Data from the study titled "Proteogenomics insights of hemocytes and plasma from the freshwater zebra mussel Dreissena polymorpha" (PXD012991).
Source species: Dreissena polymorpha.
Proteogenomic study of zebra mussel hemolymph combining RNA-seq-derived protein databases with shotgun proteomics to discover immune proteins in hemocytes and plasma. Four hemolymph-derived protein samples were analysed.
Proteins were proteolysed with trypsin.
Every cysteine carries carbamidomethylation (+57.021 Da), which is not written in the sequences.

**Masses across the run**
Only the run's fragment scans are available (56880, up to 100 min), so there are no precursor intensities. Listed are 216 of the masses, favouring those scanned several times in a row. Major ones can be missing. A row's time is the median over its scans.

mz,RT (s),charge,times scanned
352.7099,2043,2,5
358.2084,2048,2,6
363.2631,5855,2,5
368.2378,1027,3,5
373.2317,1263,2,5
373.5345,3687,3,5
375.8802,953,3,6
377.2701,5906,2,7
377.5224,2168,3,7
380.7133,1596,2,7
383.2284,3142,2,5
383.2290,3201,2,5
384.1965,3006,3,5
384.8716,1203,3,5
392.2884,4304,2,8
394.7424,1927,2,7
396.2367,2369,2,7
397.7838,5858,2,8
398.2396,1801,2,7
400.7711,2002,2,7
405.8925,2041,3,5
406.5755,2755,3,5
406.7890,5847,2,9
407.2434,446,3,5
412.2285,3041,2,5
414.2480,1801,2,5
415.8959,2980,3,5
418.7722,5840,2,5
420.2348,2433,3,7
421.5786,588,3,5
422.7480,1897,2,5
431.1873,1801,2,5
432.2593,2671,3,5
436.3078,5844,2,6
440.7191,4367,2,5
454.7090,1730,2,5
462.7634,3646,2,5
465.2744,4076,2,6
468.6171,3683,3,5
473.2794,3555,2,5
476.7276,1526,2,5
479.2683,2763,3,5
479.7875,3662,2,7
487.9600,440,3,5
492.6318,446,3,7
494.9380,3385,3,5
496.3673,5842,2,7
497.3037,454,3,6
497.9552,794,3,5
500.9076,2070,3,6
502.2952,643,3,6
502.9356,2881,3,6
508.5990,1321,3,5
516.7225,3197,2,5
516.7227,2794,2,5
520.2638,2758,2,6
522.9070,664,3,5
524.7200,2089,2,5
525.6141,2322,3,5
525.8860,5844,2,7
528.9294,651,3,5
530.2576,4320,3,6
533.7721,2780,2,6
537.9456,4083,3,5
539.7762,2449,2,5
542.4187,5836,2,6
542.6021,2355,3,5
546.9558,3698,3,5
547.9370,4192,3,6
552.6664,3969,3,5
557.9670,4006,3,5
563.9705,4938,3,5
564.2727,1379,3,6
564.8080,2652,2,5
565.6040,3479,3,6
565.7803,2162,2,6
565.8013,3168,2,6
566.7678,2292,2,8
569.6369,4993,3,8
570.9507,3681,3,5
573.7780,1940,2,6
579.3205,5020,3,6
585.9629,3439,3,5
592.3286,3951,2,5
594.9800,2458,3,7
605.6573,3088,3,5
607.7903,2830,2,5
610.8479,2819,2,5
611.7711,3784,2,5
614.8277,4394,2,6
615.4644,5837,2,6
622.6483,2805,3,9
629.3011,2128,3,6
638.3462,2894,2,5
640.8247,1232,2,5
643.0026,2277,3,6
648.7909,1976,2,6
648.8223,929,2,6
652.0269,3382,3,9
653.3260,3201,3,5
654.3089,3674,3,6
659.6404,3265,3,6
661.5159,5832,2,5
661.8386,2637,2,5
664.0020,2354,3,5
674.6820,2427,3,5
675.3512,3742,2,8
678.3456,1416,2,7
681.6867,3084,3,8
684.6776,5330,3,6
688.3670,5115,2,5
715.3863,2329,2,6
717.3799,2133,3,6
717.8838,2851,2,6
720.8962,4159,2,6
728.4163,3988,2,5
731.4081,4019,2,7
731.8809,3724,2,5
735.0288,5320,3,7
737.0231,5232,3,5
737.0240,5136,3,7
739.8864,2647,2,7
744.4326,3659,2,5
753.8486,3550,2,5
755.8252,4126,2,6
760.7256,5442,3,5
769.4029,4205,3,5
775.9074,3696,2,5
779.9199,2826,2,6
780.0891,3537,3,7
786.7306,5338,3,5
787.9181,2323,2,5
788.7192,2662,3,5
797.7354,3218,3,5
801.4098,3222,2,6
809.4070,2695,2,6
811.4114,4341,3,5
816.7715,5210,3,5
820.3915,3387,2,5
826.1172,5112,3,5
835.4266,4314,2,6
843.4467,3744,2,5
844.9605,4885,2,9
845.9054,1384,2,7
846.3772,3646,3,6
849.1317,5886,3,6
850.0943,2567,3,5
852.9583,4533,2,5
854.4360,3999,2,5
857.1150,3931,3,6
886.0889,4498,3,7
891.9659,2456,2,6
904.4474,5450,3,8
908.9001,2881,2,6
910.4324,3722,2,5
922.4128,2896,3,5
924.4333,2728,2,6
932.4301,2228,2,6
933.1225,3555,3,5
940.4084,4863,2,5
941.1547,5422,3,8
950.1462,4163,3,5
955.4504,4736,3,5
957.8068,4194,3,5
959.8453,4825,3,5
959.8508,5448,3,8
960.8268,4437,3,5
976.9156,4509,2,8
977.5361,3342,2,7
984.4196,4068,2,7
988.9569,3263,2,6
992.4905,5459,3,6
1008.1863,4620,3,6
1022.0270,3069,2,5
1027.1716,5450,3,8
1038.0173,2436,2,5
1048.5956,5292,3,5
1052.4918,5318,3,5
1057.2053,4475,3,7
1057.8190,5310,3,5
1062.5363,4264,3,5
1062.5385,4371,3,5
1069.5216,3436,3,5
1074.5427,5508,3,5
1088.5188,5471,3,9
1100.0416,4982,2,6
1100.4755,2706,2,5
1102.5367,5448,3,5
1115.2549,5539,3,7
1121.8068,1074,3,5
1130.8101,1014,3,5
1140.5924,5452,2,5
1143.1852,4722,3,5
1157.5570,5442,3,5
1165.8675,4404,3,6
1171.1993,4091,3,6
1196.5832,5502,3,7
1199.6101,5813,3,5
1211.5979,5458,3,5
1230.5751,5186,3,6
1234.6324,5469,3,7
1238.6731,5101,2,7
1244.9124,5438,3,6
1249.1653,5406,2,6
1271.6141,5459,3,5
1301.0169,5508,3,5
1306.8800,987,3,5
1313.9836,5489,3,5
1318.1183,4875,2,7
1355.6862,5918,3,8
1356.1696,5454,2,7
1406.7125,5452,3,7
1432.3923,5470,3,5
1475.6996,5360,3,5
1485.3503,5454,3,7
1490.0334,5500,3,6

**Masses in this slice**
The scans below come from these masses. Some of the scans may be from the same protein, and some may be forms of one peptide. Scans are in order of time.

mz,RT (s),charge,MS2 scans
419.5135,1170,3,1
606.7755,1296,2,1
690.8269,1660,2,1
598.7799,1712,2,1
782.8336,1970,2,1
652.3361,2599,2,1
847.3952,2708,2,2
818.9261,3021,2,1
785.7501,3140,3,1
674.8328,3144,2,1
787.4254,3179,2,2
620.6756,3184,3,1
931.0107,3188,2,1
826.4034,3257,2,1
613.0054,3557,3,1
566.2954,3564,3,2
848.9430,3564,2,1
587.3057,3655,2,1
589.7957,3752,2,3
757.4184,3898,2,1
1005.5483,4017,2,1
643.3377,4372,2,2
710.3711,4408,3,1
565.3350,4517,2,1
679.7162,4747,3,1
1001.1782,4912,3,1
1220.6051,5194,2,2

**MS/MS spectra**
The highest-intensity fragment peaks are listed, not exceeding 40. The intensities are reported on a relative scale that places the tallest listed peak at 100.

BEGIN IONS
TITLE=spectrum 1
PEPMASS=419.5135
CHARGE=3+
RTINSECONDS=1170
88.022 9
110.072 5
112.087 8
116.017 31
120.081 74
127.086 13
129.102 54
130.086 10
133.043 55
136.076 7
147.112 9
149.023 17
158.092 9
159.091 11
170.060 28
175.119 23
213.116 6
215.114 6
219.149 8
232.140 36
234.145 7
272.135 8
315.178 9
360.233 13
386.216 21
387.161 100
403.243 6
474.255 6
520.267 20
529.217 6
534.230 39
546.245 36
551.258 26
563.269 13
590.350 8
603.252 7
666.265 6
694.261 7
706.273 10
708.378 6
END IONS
What it could be: no peptide assigned

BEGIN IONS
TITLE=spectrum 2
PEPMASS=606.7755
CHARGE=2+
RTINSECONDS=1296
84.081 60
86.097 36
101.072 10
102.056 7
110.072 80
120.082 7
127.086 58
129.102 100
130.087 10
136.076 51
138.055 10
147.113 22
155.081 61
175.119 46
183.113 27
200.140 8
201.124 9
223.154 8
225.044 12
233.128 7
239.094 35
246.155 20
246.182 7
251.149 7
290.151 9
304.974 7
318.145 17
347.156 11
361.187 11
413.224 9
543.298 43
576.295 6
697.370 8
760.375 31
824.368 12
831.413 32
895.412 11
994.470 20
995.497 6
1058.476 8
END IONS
What it could be:
  GPYATM[Oxidation]YTHR, very strong, 99%
From: methylmalonyl-CoA mutase (DPMN_058799, A0A9D4C2V9)
Peak identities: 110.072 [immonium H] | 127.086 [a2] | 136.076 [immonium Y] | 155.081 [b2] | 175.119 [y1] | 290.151 [a3] | 318.145 [b3] | 413.224 [y3] | 576.295 [y4] | 760.375 [y6-CH4SO] | 824.368 [y6] | 831.413 [y7-CH4SO] | 895.412 [y7] | 994.470 [y8-CH4SO] | 1058.476 [y8]

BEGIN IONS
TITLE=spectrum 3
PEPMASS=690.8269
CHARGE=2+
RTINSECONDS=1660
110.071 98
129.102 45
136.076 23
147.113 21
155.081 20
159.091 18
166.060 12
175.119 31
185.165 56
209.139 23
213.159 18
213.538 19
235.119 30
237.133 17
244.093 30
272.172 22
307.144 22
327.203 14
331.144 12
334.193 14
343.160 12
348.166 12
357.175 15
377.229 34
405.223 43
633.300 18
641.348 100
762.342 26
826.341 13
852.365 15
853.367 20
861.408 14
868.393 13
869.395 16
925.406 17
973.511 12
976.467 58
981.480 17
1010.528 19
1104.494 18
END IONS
What it could be:
  VINEVEAM[Oxidation]GGM[Oxidation]AK, strong, 90%
From: methylmalonyl-CoA mutase (DPMN_058799, A0A9D4C2V9)
Peak identities: 129.102 [y1-H2O] | 147.113 [y1] | 185.165 [a2] | 213.159 [b2] | 327.203 [b3] | 633.300 [y7-CH4SO] | 762.342 [y8-CH4SO] | 826.341 [y8] | 861.408 [y9-CH4SO] | 925.406 [y9] | 1104.494 [y11-CH4SO]

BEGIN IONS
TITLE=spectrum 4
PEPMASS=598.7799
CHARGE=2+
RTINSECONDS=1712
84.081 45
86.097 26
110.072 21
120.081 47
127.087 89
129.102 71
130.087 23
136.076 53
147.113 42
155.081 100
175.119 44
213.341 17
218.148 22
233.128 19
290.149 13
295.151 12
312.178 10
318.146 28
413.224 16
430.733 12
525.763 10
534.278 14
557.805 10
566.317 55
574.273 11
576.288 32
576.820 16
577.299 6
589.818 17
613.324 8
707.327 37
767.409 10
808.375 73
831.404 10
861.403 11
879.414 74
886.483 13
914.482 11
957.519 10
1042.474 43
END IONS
Against scan 2, the neutral mass is about 15.99 Da lighter. Recurring here: that scan's b2, b3, y1, y3 and y4. Shifted by that mass: scan 2's y6 to 808.375, y7 to 879.414, y8 to 1042.474.
What it could be:
  GPYATMYTHR, very strong, 99%
From: methylmalonyl-CoA mutase (DPMN_058799, A0A9D4C2V9)
Peak identities: 110.072 [immonium H] | 127.087 [a2] | 136.076 [immonium Y] | 155.081 [b2] | 175.119 [y1] | 290.149 [a3] | 295.151 [y2-NH3] | 312.178 [y2] | 318.146 [b3] | 413.224 [y3] | 576.288 [y4] | 707.327 [y5] | 808.375 [y6] | 861.403 [y7-H2O] | 879.414 [y7] | 1042.474 [y8]

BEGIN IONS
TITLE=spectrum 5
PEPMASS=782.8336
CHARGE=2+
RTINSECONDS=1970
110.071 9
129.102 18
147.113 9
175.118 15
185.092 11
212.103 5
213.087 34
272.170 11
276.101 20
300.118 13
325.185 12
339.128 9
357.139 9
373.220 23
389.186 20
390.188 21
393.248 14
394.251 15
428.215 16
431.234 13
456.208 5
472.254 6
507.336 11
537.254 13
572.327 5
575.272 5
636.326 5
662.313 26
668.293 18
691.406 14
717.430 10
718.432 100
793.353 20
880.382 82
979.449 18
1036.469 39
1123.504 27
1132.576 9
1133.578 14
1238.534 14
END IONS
What it could be:
  GGDPDSGVSMSSDTPR, very strong, 99%
From: PDZ domain-containing protein (DPMN_024819, A0A9D4LS34)
Peak identities: 175.118 [y1] | 185.092 [internal-DP-CO] | 213.087 [internal-DP] | 272.170 [y2] | 300.118 [internal-PDS] | 357.139 [internal-PDSG] | 373.220 [y3] | 456.208 [internal-PDSGV] | 575.272 [y5] | 662.313 [y6] | 668.293 [y13^2+] | 793.353 [y7] | 880.382 [y8] | 979.449 [y9] | 1036.469 [y10] | 1123.504 [y11] | 1238.534 [y12]

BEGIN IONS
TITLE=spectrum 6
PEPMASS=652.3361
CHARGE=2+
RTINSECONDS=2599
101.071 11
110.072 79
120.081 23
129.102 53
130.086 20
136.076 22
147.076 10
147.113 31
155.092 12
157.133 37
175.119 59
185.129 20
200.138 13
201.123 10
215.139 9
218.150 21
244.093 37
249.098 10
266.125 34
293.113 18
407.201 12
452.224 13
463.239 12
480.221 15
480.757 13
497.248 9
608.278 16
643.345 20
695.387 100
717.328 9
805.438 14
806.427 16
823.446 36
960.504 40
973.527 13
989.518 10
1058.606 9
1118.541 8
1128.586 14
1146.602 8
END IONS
What it could be:
  GDAVHQPFYIR as its M+1 isotope, very strong, 99%
From: Uncharacterized protein (DPMN_029014, A0A9D4REV8)
Peak identities: 101.071 [immonium Q] | 110.072 [immonium H] | 120.081 [immonium F] | 136.076 [immonium Y] | 175.119 [y1] | 244.093 [b3] | 266.125 [internal-HQ] | 452.224 [a5] | 480.221 [b5] | 480.757 [y7^2+] | 608.278 [b6] | 695.387 [y5] | 823.446 [y6] | 960.504 [y7]

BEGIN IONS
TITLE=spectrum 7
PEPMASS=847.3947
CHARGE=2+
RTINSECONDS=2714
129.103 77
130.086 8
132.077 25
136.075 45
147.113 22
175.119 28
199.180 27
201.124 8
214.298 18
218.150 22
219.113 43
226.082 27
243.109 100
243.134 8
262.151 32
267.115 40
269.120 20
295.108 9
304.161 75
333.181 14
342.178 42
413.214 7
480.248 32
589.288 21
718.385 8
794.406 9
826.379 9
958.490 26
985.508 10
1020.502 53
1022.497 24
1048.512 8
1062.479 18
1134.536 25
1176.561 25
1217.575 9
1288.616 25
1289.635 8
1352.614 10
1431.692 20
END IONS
What it could be: no confident match

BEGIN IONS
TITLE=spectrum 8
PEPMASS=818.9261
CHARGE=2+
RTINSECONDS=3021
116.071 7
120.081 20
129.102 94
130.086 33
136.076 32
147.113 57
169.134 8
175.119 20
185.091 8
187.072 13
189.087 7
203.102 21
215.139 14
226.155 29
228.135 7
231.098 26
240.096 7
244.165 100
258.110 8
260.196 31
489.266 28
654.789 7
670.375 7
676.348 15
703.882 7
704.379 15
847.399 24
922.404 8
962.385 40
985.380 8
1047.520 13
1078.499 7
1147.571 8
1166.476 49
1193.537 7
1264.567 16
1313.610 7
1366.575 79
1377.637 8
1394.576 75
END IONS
What it could be:
  TEYGQEKEIDAIIK, strong, 90%
From: methylmalonyl-CoA mutase (DPMN_058799, A0A9D4C2V9)
Peak identities: 129.102 [y1-H2O] | 130.086 [y1-NH3] | 136.076 [immonium Y] | 147.113 [y1] | 203.102 [a2] | 231.098 [b2] | 260.196 [y2] | 703.882 [y12^2+] | 1078.499 [b9] | 1193.537 [b10] | 1264.567 [b11] | 1377.637 [b12]
Apparently also in the isolation window: ITDDDRMDFGPMPK (2+, m/z 819.37): 215.139 [b2] | 244.165 [y2] | 676.348 [y6] | 962.385 [b8] | 1166.476 [b10] | 1394.576 [b12]

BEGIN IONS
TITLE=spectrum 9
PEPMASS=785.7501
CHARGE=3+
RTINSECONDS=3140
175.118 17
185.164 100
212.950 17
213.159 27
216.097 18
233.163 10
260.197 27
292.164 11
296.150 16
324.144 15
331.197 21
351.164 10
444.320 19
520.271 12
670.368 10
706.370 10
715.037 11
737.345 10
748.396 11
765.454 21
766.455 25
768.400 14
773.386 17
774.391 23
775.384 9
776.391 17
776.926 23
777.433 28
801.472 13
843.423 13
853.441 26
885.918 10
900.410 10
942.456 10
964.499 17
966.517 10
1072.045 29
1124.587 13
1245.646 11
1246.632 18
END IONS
What it could be:
  LVSGAYKTEYGQEKEIDAIIK, strong, 90%
From: methylmalonyl-CoA mutase (DPMN_058799, A0A9D4C2V9)
Peak identities: 185.164 [a2] | 213.159 [b2] | 216.097 [internal-SGA] | 260.197 [y2] | 444.320 [y4] | 715.037 [y19^3+] | 768.400 [y13^2+] | 801.472 [y7] | 964.499 [y16^2+] | 1072.045 [y19^2+]

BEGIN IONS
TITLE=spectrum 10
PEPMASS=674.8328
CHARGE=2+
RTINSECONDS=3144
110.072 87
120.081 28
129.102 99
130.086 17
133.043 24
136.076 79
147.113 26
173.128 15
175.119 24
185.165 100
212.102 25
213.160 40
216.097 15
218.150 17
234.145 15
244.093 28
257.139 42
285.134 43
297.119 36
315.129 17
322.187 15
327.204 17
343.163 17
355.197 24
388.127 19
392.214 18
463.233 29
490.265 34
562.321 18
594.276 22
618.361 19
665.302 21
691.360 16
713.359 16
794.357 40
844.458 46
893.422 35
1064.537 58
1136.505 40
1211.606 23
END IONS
Relative to scan 3, the neutral mass is about 31.99 Da lighter. Recurring here: that scan's b2, b3 and y1. Moved by the same mass: that scan's y8 to 794.357, y9 to 893.422.
What it could be:
  VINEVEAMGGMAK, very strong, 99%
From: methylmalonyl-CoA mutase (DPMN_058799, A0A9D4C2V9)
Peak identities: 129.102 [y1-H2O] | 130.086 [y1-NH3] | 147.113 [y1] | 185.165 [a2] | 213.160 [b2] | 218.150 [y2] | 327.204 [b3] | 343.163 [internal-NEV] | 463.233 [y5] | 594.276 [y6] | 794.357 [y8] | 893.422 [y9] | 1136.505 [y11]

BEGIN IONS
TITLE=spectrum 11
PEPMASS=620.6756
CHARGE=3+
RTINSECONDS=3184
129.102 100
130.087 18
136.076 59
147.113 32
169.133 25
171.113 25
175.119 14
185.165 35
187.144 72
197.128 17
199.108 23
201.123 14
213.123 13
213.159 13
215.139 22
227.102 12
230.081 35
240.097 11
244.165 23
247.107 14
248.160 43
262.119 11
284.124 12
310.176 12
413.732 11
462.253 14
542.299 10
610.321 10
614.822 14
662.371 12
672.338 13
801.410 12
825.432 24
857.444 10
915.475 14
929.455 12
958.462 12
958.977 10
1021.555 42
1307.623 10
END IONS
What it could be:
  TPEGINVKPVYTVVDTK, strong, 90%
From: methylmalonyl-CoA mutase (DPMN_058799, A0A9D4C2V9)
Peak identities: 129.102 [y1-H2O] | 130.087 [y1-NH3] | 136.076 [immonium Y] | 147.113 [y1] | 171.113 [a2] | 199.108 [b2] | 248.160 [y2] | 284.124 [internal-PEG] | 462.253 [y4] | 610.321 [internal-PEGINV] | 662.371 [y6] | 825.432 [y7] | 857.444 [b16^2+] | 1021.555 [y9]

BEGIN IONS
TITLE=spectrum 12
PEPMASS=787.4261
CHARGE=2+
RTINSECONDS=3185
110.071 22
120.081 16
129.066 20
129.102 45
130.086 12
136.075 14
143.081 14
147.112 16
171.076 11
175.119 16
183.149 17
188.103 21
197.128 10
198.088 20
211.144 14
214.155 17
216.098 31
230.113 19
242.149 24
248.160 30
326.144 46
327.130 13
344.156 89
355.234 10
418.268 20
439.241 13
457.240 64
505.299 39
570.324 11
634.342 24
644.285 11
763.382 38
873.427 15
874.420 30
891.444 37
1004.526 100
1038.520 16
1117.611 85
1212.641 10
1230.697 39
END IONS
What it could be:
  NTQIILQEESGITK, very strong, 99%
From: methylmalonyl-CoA mutase (DPMN_058799, A0A9D4C2V9)
Peak identities: 129.102 [y1-H2O] | 130.086 [y1-NH3] | 147.112 [y1] | 188.103 [a2] | 198.088 [b2-H2O] | 214.155 [internal-QI-CO] | 216.098 [b2] | 230.113 [internal-TQ] | 242.149 [internal-QI] | 248.160 [y2] | 326.144 [b3-H2O] | 327.130 [b3-NH3] | 344.156 [b3] | 355.234 [internal-QII] | 418.268 [y4] | 457.240 [b4] | 505.299 [y5] | 570.324 [b5] | 634.342 [y6] | 763.382 [y7] | 873.427 [y8-H2O] | 874.420 [y8-NH3] | 891.444 [y8] | 1004.526 [y9] | 1117.611 [y10] | 1230.697 [y11]

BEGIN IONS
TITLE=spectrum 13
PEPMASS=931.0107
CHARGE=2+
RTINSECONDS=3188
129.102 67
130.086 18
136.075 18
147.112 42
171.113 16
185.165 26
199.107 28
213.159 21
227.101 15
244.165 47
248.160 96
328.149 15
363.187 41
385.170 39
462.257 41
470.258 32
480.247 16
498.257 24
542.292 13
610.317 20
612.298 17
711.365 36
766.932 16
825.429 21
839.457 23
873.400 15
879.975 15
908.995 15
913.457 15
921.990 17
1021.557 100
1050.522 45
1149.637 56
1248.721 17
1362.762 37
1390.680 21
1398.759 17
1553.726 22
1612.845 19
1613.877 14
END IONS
What it could be:
  TPEGINVKPVYTVVDTK as its M+1 isotope, very strong, 99%
From: methylmalonyl-CoA mutase (DPMN_058799, A0A9D4C2V9)
Peak identities: 129.102 [y1-H2O] | 130.086 [y1-NH3] | 136.075 [immonium Y] | 147.112 [y1] | 171.113 [a2] | 199.107 [b2] | 227.101 [internal-PE] | 248.160 [y2] | 328.149 [b3] | 363.187 [y3] | 385.170 [b4] | 462.257 [y4] | 470.258 [a5] | 480.247 [b5-H2O] | 498.257 [b5] | 610.317 [internal-PEGINV] | 612.298 [b6] | 711.365 [b7] | 766.932 [y14^2+] | 825.429 [y7] | 839.457 [b8] | 879.975 [y16^2+] | 921.990 [parent-NH3^2+] | 1021.557 [y9] | 1149.637 [y10] | 1248.721 [y11] | 1362.762 [y12] | 1398.759 [b13] | 1612.845 [b15]

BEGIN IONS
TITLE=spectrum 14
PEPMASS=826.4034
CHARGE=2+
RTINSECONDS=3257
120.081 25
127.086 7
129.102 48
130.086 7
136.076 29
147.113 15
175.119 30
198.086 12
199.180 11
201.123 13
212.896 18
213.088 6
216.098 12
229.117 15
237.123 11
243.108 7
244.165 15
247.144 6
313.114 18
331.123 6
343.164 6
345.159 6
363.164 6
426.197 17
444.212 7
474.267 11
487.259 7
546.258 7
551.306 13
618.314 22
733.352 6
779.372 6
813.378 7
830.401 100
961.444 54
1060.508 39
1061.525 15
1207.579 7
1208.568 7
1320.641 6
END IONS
What it could be:
  LDNTFVMPDSAQNAK as its M+1 isotope, strong, 90%
From: Uncharacterized protein (DPMN_029014, A0A9D4REV8)
Peak identities: 120.081 [immonium F] | 129.102 [y1-H2O] | 130.086 [y1-NH3] | 147.113 [y1] | 198.086 [internal-NT-H2O] | 201.123 [a2] | 213.088 [internal-PD] | 216.098 [internal-NT] | 229.117 [b2] | 243.108 [internal-QN] | 247.144 [internal-FV] | 313.114 [internal-DNT-H2O] | 331.123 [internal-DNT] | 343.164 [b3] | 345.159 [internal-NTF-H2O] | 363.164 [internal-NTF] | 426.197 [b4-H2O] | 444.212 [b4] | 618.314 [y6] | 733.352 [y7] | 813.378 [y8-NH3] | 830.401 [y8] | 961.444 [y9] | 1060.508 [y10] | 1207.579 [y11]

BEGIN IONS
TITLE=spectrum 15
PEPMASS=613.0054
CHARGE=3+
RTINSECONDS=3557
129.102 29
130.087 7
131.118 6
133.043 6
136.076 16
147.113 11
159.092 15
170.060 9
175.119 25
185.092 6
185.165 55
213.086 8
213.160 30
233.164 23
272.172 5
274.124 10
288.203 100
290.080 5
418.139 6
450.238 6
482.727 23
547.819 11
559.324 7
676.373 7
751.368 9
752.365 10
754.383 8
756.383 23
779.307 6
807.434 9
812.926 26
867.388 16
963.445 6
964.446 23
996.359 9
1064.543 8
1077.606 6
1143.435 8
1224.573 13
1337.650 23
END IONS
What it could be:
  IVLCEQPILPDRDIR, very strong, 99%
From: HotDog ACOT-type domain-containing protein (DPMN_133190, A0A9D4FXF1)
Peak identities: 133.043 [immonium C(cam)] | 175.119 [y1] | 185.092 [internal-PD-CO] | 185.165 [a2] | 213.086 [internal-PD] | 213.160 [b2] | 274.124 [internal-LC] | 288.203 [y2] | 290.080 [internal-CE] | 418.139 [internal-CEQ] | 547.819 [y9^2+] | 676.373 [y11^2+] | 754.383 [y6-NH3] | 756.383 [y12^2+] | 812.926 [y13^2+] | 1077.606 [y9-NH3]

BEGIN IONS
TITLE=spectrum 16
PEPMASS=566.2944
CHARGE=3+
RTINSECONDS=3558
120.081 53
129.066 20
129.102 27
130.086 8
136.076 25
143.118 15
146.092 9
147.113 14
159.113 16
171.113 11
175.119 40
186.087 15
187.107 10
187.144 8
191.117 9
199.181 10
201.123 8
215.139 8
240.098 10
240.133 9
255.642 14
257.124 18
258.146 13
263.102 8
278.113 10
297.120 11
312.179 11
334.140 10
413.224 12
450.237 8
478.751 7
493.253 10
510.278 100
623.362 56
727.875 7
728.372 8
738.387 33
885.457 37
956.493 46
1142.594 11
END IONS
What it could be:
  AGQQGLSVAFDLPTHR, strong, 90%
From: methylmalonyl-CoA mutase (DPMN_058799, A0A9D4C2V9)
Peak identities: 120.081 [immonium F] | 129.066 [b2] | 143.118 [internal-GL-CO] | 159.113 [internal-SV-CO] | 171.113 [internal-GL] | 175.119 [y1] | 186.087 [internal-GQ] | 187.107 [internal-SV] | 201.123 [internal-LS] | 240.098 [b3-NH3] | 240.133 [internal-GLS-H2O] | 255.642 [y4^2+] | 257.124 [b3] | 258.146 [internal-GLS] | 263.102 [internal-FD] | 312.179 [y2] | 334.140 [internal-AFD] | 413.224 [y3] | 478.751 [y8^2+] | 493.253 [y4-NH3] | 510.278 [y4] | 623.362 [y5] | 738.387 [y6] | 885.457 [y7] | 956.493 [y8] | 1142.594 [y10]

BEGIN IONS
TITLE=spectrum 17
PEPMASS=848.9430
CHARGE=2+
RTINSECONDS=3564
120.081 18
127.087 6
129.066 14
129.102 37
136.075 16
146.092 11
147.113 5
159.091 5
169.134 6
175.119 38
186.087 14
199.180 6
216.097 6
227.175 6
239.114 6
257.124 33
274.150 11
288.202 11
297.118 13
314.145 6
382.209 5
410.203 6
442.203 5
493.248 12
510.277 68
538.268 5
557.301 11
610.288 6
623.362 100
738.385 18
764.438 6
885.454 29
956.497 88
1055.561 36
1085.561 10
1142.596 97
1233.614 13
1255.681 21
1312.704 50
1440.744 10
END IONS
Same neutral mass as scan 16, in a different charge state and at about the same time. Shared peaks include scan 16's b3, y1, y4, y5, y6, y7, y8 and y10.
What it could be:
  AGQQGLSVAFDLPTHR, very strong, 99%
From: methylmalonyl-CoA mutase (DPMN_058799, A0A9D4C2V9)
Peak identities: 120.081 [immonium F] | 129.066 [b2] | 175.119 [y1] | 186.087 [internal-GQ] | 239.114 [b3-H2O] | 257.124 [b3] | 314.145 [internal-GQQ] | 442.203 [b5] | 493.248 [y4-NH3] | 510.277 [y4] | 538.268 [b6-NH3] | 623.362 [y5] | 738.385 [y6] | 885.454 [y7] | 956.497 [y8] | 1055.561 [y9] | 1142.596 [y10] | 1255.681 [y11] | 1312.704 [y12] | 1440.744 [y13]

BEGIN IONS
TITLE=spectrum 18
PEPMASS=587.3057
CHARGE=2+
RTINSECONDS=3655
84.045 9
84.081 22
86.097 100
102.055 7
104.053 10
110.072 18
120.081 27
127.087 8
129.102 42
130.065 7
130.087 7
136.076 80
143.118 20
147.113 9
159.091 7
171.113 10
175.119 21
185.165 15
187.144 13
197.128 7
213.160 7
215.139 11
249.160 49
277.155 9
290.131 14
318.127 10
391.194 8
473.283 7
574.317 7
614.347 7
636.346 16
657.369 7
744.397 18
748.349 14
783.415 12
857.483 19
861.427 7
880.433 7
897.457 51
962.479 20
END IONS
What it could be:
  YINFYQGIR, very strong, 99%
From: HotDog ACOT-type domain-containing protein (DPMN_133190, A0A9D4FXF1)
Peak identities: 84.045 [immonium Q-NH3] | 86.097 [immonium L/I] | 120.081 [immonium F] | 136.076 [immonium Y] | 143.118 [internal-GI-CO] | 171.113 [internal-GI] | 175.119 [y1] | 249.160 [a2] | 277.155 [b2] | 391.194 [b3] | 473.283 [y4] | 636.346 [y5] | 783.415 [y6] | 880.433 [y7-NH3] | 897.457 [y7]

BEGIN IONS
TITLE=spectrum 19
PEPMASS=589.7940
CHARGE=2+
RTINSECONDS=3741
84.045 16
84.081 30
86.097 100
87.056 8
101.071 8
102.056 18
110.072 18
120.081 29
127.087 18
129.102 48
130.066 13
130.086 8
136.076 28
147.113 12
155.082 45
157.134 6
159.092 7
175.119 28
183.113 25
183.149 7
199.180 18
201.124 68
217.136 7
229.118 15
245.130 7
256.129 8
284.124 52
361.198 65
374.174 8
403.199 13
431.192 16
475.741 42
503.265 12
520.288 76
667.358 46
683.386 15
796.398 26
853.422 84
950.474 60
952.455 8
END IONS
What it could be:
  EVPGEFPFTR, very strong, 99%
From: methylmalonyl-CoA mutase (DPMN_058799, A0A9D4C2V9)
Peak identities: 84.045 [immonium E-H2O] | 102.056 [a1] | 120.081 [immonium F] | 127.087 [internal-PG-CO] | 155.082 [internal-PG] | 175.119 [y1] | 201.124 [a2] | 217.136 [internal-FP-CO] | 229.118 [b2] | 245.130 [internal-FP] | 284.124 [internal-PGE] | 374.174 [internal-EFP] | 431.192 [internal-PGEF] | 475.741 [y8^2+] | 503.265 [y4-NH3] | 520.288 [y4] | 667.358 [y5] | 796.398 [y6] | 853.422 [y7] | 950.474 [y8]

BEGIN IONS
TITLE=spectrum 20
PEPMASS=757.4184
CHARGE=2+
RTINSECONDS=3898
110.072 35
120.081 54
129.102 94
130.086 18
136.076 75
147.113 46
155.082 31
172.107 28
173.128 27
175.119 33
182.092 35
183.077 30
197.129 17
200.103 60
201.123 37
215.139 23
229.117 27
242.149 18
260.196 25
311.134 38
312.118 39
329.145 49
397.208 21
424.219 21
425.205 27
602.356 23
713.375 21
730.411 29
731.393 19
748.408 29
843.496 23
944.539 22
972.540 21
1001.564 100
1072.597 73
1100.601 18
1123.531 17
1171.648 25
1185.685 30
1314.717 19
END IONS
What it could be:
  QAELAGTIQNDILK, very strong, 99%
From: methylmalonyl-CoA mutase (DPMN_058799, A0A9D4C2V9)
Peak identities: 129.102 [y1-H2O] | 130.086 [y1-NH3] | 147.113 [y1] | 172.107 [a2] | 182.092 [b2-H2O] | 183.077 [b2-NH3] | 197.129 [internal-TI-H2O] | 200.103 [b2] | 201.123 [internal-DI-CO] | 215.139 [internal-TI] | 229.117 [internal-DI] | 242.149 [internal-IQ] | 260.196 [y2] | 311.134 [b3-H2O] | 312.118 [b3-NH3] | 329.145 [b3] | 424.219 [b4-H2O] | 425.205 [b4-NH3] | 602.356 [y5] | 713.375 [y6-NH3] | 730.411 [y6] | 748.408 [parent-H2O^2+] | 843.496 [y7] | 944.539 [y8] | 1001.564 [y9] | 1072.597 [y10] | 1123.531 [b11-H2O] | 1185.685 [y11] | 1314.717 [y12]

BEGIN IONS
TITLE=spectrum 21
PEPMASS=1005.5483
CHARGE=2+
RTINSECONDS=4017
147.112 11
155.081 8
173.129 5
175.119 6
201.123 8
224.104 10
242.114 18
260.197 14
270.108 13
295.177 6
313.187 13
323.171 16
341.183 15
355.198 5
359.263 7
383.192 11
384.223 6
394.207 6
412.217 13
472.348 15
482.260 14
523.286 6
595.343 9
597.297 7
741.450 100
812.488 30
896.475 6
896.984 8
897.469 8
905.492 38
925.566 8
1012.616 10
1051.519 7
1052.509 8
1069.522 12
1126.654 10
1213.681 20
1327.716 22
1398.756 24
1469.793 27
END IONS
What it could be:
  VTPGSVAANSNSLAPGDLVLK, very strong, 99%
From: PDZ domain-containing protein (DPMN_024819, A0A9D4LS34)
Peak identities: 147.112 [y1] | 155.081 [internal-PG] | 173.129 [a2] | 201.123 [b2] | 224.104 [internal-PGS-H2O] | 242.114 [internal-PGS] | 260.197 [y2] | 270.108 [internal-PGD] | 341.183 [internal-PGSV] | 355.198 [b4] | 359.263 [y3] | 383.192 [internal-PGDL] | 412.217 [internal-PGSVA] | 472.348 [y4] | 482.260 [internal-PGDLV] | 523.286 [b6-H2O] | 595.343 [internal-PGDLVL] | 741.450 [y7] | 812.488 [y8] | 896.475 [y19-H2O^2+] | 896.984 [y19-NH3^2+] | 905.492 [y19^2+] | 925.566 [y9] | 1012.616 [y10] | 1126.654 [y11] | 1213.681 [y12] | 1327.716 [y13] | 1398.756 [y14] | 1469.793 [y15]

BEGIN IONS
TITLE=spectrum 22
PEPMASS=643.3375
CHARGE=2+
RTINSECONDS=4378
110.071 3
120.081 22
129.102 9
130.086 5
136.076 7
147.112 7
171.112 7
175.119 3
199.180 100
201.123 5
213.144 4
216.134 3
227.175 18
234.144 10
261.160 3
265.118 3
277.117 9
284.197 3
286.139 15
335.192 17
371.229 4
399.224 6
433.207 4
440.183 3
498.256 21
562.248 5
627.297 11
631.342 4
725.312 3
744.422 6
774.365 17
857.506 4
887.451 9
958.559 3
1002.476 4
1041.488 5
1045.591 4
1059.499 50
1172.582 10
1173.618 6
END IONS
What it could be:
  IIGDIFEYTSK, very strong, 99%
From: methylmalonyl-CoA mutase (DPMN_058799, A0A9D4C2V9)
Peak identities: 120.081 [immonium F] | 129.102 [y1-H2O] | 130.086 [y1-NH3] | 136.076 [immonium Y] | 147.112 [y1] | 199.180 [a2] | 216.134 [y2-H2O] | 227.175 [b2] | 234.144 [y2] | 261.160 [internal-IF] | 265.118 [internal-YT] | 277.117 [internal-FE] | 284.197 [b3] | 286.139 [internal-IGD] | 335.192 [y3] | 371.229 [a4] | 399.224 [b4] | 433.207 [internal-GDIF] | 440.183 [internal-FEY] | 498.256 [y4] | 627.297 [y5] | 774.365 [y6] | 887.451 [y7] | 1002.476 [y8] | 1041.488 [y9-H2O] | 1059.499 [y9] | 1172.582 [y10]
Apparently also in the isolation window: LGASTLLVDIER (2+, m/z 643.87): 171.112 [b2] | 175.119 [y1] | 631.342 [y5] | 744.422 [y6] | 857.506 [y7] | 958.559 [y8] | 1045.591 [y9]

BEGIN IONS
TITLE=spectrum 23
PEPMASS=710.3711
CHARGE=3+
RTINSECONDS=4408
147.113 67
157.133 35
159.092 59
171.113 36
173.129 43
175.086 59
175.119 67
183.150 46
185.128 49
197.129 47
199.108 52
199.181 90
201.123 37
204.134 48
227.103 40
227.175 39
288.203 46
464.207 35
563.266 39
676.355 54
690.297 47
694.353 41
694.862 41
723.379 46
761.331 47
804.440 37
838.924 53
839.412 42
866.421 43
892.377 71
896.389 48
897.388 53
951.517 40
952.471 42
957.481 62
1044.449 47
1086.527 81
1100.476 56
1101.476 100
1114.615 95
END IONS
What it could be:
  LIPEGPEEEALFKLGEETK, strong, 90%
From: HotDog ACOT-type domain-containing protein (DPMN_133190, A0A9D4FXF1)
Peak identities: 147.113 [y1] | 199.181 [a2] | 227.175 [b2] | 563.266 [y5] | 676.355 [y6] | 804.440 [y7] | 838.924 [y15^2+] | 951.517 [y8]

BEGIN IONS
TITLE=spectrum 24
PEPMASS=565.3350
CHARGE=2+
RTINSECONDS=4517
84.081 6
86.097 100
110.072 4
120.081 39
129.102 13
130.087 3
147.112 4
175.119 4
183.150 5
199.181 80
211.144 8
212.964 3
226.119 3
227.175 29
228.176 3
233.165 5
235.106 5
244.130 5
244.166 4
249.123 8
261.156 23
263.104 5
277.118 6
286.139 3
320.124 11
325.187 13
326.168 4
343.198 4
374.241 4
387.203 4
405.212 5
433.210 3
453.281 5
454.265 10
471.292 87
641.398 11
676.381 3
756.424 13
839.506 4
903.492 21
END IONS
What it could be:
  LLFDGIPLNK, very strong, 99%
From: methylmalonyl-CoA mutase (DPMN_058799, A0A9D4C2V9)
Peak identities: 84.081 [immonium K-NH3] | 86.097 [immonium L/I] | 120.081 [immonium F] | 129.102 [y1-H2O] | 130.087 [y1-NH3] | 147.112 [y1] | 183.150 [internal-IP-CO] | 199.181 [a2] | 211.144 [internal-IP] | 227.175 [b2] | 235.106 [internal-FD-CO] | 244.130 [y2-NH3] | 261.156 [y2] | 263.104 [internal-FD] | 286.139 [internal-DGI] | 320.124 [internal-FDG] | 325.187 [internal-PLN] | 374.241 [b3] | 433.210 [internal-LFDG] | 453.281 [y4-H2O] | 454.265 [y4-NH3] | 471.292 [y4] | 641.398 [y6] | 756.424 [b7] | 903.492 [y8]

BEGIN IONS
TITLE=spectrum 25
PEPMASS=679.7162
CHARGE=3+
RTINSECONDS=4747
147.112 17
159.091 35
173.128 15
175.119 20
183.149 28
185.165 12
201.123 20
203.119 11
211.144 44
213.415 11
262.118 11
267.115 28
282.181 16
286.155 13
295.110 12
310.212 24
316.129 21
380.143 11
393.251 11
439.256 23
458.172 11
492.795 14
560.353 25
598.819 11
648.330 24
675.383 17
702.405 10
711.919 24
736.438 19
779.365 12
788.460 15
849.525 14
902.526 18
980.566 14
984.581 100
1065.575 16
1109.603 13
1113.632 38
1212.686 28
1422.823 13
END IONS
What it could be:
  ISVWEPLVEPVLDSGKLR, very strong, 99%
From: Uncharacterized protein (DPMN_029014, A0A9D4REV8)
Peak identities: 159.091 [immonium W] | 173.128 [a2] | 175.119 [y1] | 183.149 [internal-PL-CO] | 201.123 [b2] | 211.144 [internal-PL] | 282.181 [b3-H2O] | 286.155 [internal-VW] | 310.212 [internal-PLV] | 316.129 [internal-WE] | 439.256 [internal-EPLV] | 492.795 [y9^2+] | 560.353 [y5] | 675.383 [y6] | 711.919 [y13^2+] | 788.460 [y7] | 984.581 [y9] | 1113.632 [y10] | 1212.686 [y11] | 1422.823 [y13]

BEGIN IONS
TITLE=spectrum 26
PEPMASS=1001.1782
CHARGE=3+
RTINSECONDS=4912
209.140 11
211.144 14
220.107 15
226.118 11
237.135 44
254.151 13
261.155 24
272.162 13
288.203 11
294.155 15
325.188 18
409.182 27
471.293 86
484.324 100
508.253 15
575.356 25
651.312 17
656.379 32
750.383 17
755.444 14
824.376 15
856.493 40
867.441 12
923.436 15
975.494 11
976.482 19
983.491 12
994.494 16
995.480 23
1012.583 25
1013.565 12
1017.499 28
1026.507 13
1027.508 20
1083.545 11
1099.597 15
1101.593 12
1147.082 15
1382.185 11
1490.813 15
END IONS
What it could be:
  VHGDVGMAGVAIDSADDMKLLFDGIPLNK as its M+3 isotope, strong, 90%
From: methylmalonyl-CoA mutase (DPMN_058799, A0A9D4C2V9)
Peak identities: 209.140 [a2] | 237.135 [b2] | 261.155 [y2] | 294.155 [b3] | 325.188 [internal-PLN] | 409.182 [b4] | 471.293 [y4] | 508.253 [b5] | 824.376 [b9] | 923.436 [b10] | 976.482 [b11-H2O] | 994.494 [b11]

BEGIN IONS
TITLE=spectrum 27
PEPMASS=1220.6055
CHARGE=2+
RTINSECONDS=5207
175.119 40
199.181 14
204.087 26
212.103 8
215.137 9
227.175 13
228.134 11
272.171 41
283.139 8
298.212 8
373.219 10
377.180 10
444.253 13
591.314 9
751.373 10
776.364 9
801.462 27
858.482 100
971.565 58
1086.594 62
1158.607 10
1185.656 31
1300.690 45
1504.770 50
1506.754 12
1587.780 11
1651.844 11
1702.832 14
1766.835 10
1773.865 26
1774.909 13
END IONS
What it could be:
  IIATGFADM[Oxidation]GFDVDIGPLFATPR, strong, 90%
From: methylmalonyl-CoA mutase (DPMN_058799, A0A9D4C2V9)
Peak identities: 175.119 [y1] | 199.181 [a2] | 227.175 [b2] | 272.171 [y2] | 298.212 [b3] | 373.219 [y3] | 377.180 [internal-ATGF] | 444.253 [y4] | 801.462 [y7] | 858.482 [y8] | 971.565 [y9] | 1086.594 [y10] | 1185.656 [y11] | 1300.690 [y12] | 1504.770 [y14] | 1702.832 [y16-CH4SO] | 1766.835 [y16]

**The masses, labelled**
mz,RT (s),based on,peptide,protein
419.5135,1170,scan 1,unlabelled,-
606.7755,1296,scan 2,GPYATM[Oxidation]YTHR,methylmalonyl-CoA mutase (A0A9D4C2V9)
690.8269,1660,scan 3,VINEVEAM[Oxidation]GGM[Oxidation]AK,methylmalonyl-CoA mutase (A0A9D4C2V9)
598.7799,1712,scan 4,GPYATMYTHR,methylmalonyl-CoA mutase (A0A9D4C2V9)
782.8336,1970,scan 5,GGDPDSGVSMSSDTPR,PDZ domain-containing protein (A0A9D4LS34)
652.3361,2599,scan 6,GDAVHQPFYIR as its M+1 isotope,Uncharacterized protein (A0A9D4REV8)
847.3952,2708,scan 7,unlabelled,-
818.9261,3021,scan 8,TEYGQEKEIDAIIK,methylmalonyl-CoA mutase (A0A9D4C2V9)
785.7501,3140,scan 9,LVSGAYKTEYGQEKEIDAIIK,methylmalonyl-CoA mutase (A0A9D4C2V9)
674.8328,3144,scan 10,VINEVEAMGGMAK,methylmalonyl-CoA mutase (A0A9D4C2V9)
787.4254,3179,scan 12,NTQIILQEESGITK,methylmalonyl-CoA mutase (A0A9D4C2V9)
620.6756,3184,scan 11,TPEGINVKPVYTVVDTK,methylmalonyl-CoA mutase (A0A9D4C2V9)
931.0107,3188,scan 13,TPEGINVKPVYTVVDTK as its M+1 isotope,methylmalonyl-CoA mutase (A0A9D4C2V9)
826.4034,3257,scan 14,LDNTFVMPDSAQNAK as its M+1 isotope,Uncharacterized protein (A0A9D4REV8)
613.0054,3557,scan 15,IVLCEQPILPDRDIR,HotDog ACOT-type domain-containing protein (A0A9D4FXF1)
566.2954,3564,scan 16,AGQQGLSVAFDLPTHR,methylmalonyl-CoA mutase (A0A9D4C2V9)
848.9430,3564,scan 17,AGQQGLSVAFDLPTHR,methylmalonyl-CoA mutase (A0A9D4C2V9)
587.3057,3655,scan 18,YINFYQGIR,HotDog ACOT-type domain-containing protein (A0A9D4FXF1)
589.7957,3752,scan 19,EVPGEFPFTR,methylmalonyl-CoA mutase (A0A9D4C2V9)
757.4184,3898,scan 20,QAELAGTIQNDILK,methylmalonyl-CoA mutase (A0A9D4C2V9)
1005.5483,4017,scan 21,VTPGSVAANSNSLAPGDLVLK,PDZ domain-containing protein (A0A9D4LS34)
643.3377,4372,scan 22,IIGDIFEYTSK,methylmalonyl-CoA mutase (A0A9D4C2V9)
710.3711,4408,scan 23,LIPEGPEEEALFKLGEETK,HotDog ACOT-type domain-containing protein (A0A9D4FXF1)
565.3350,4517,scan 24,LLFDGIPLNK,methylmalonyl-CoA mutase (A0A9D4C2V9)
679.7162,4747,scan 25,ISVWEPLVEPVLDSGKLR,Uncharacterized protein (A0A9D4REV8)
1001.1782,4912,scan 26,VHGDVGMAGVAIDSADDMKLLFDGIPLNK as its M+3 isotope,methylmalonyl-CoA mutase (A0A9D4C2V9)
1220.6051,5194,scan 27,IIATGFADM[Oxidation]GFDVDIGPLFATPR,methylmalonyl-CoA mutase (A0A9D4C2V9)

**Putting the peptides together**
- Scans 2, 3, 4, 8, 9, 10, 11, 12, 13, 16, 17, 19, 20, 22, 24, 26 and 27: 13 peptides of methylmalonyl-CoA mutase (DPMN_058799, A0A9D4C2V9). These scans cover residues 71-87, 92-111, 137-152, 161-189, 218-231, 249-259, 415-428, 453-465, 590-610 and 641-663 of its 759 residues.
- Scans 5 and 21: 2 peptides of PDZ domain-containing protein (DPMN_024819, A0A9D4LS34). These scans cover residues 34-54 and 544-559 of its 620 residues.
- Scans 6, 14 and 25: 3 peptides of Uncharacterized protein (DPMN_029014, A0A9D4REV8). These scans cover residues 205-222, 318-332 and 504-514 of its 711 residues.
- Scans 15, 18 and 23: 3 peptides of HotDog ACOT-type domain-containing protein (DPMN_133190, A0A9D4FXF1). These scans cover residues 96-104, 146-160 and 213-231 of its 419 residues.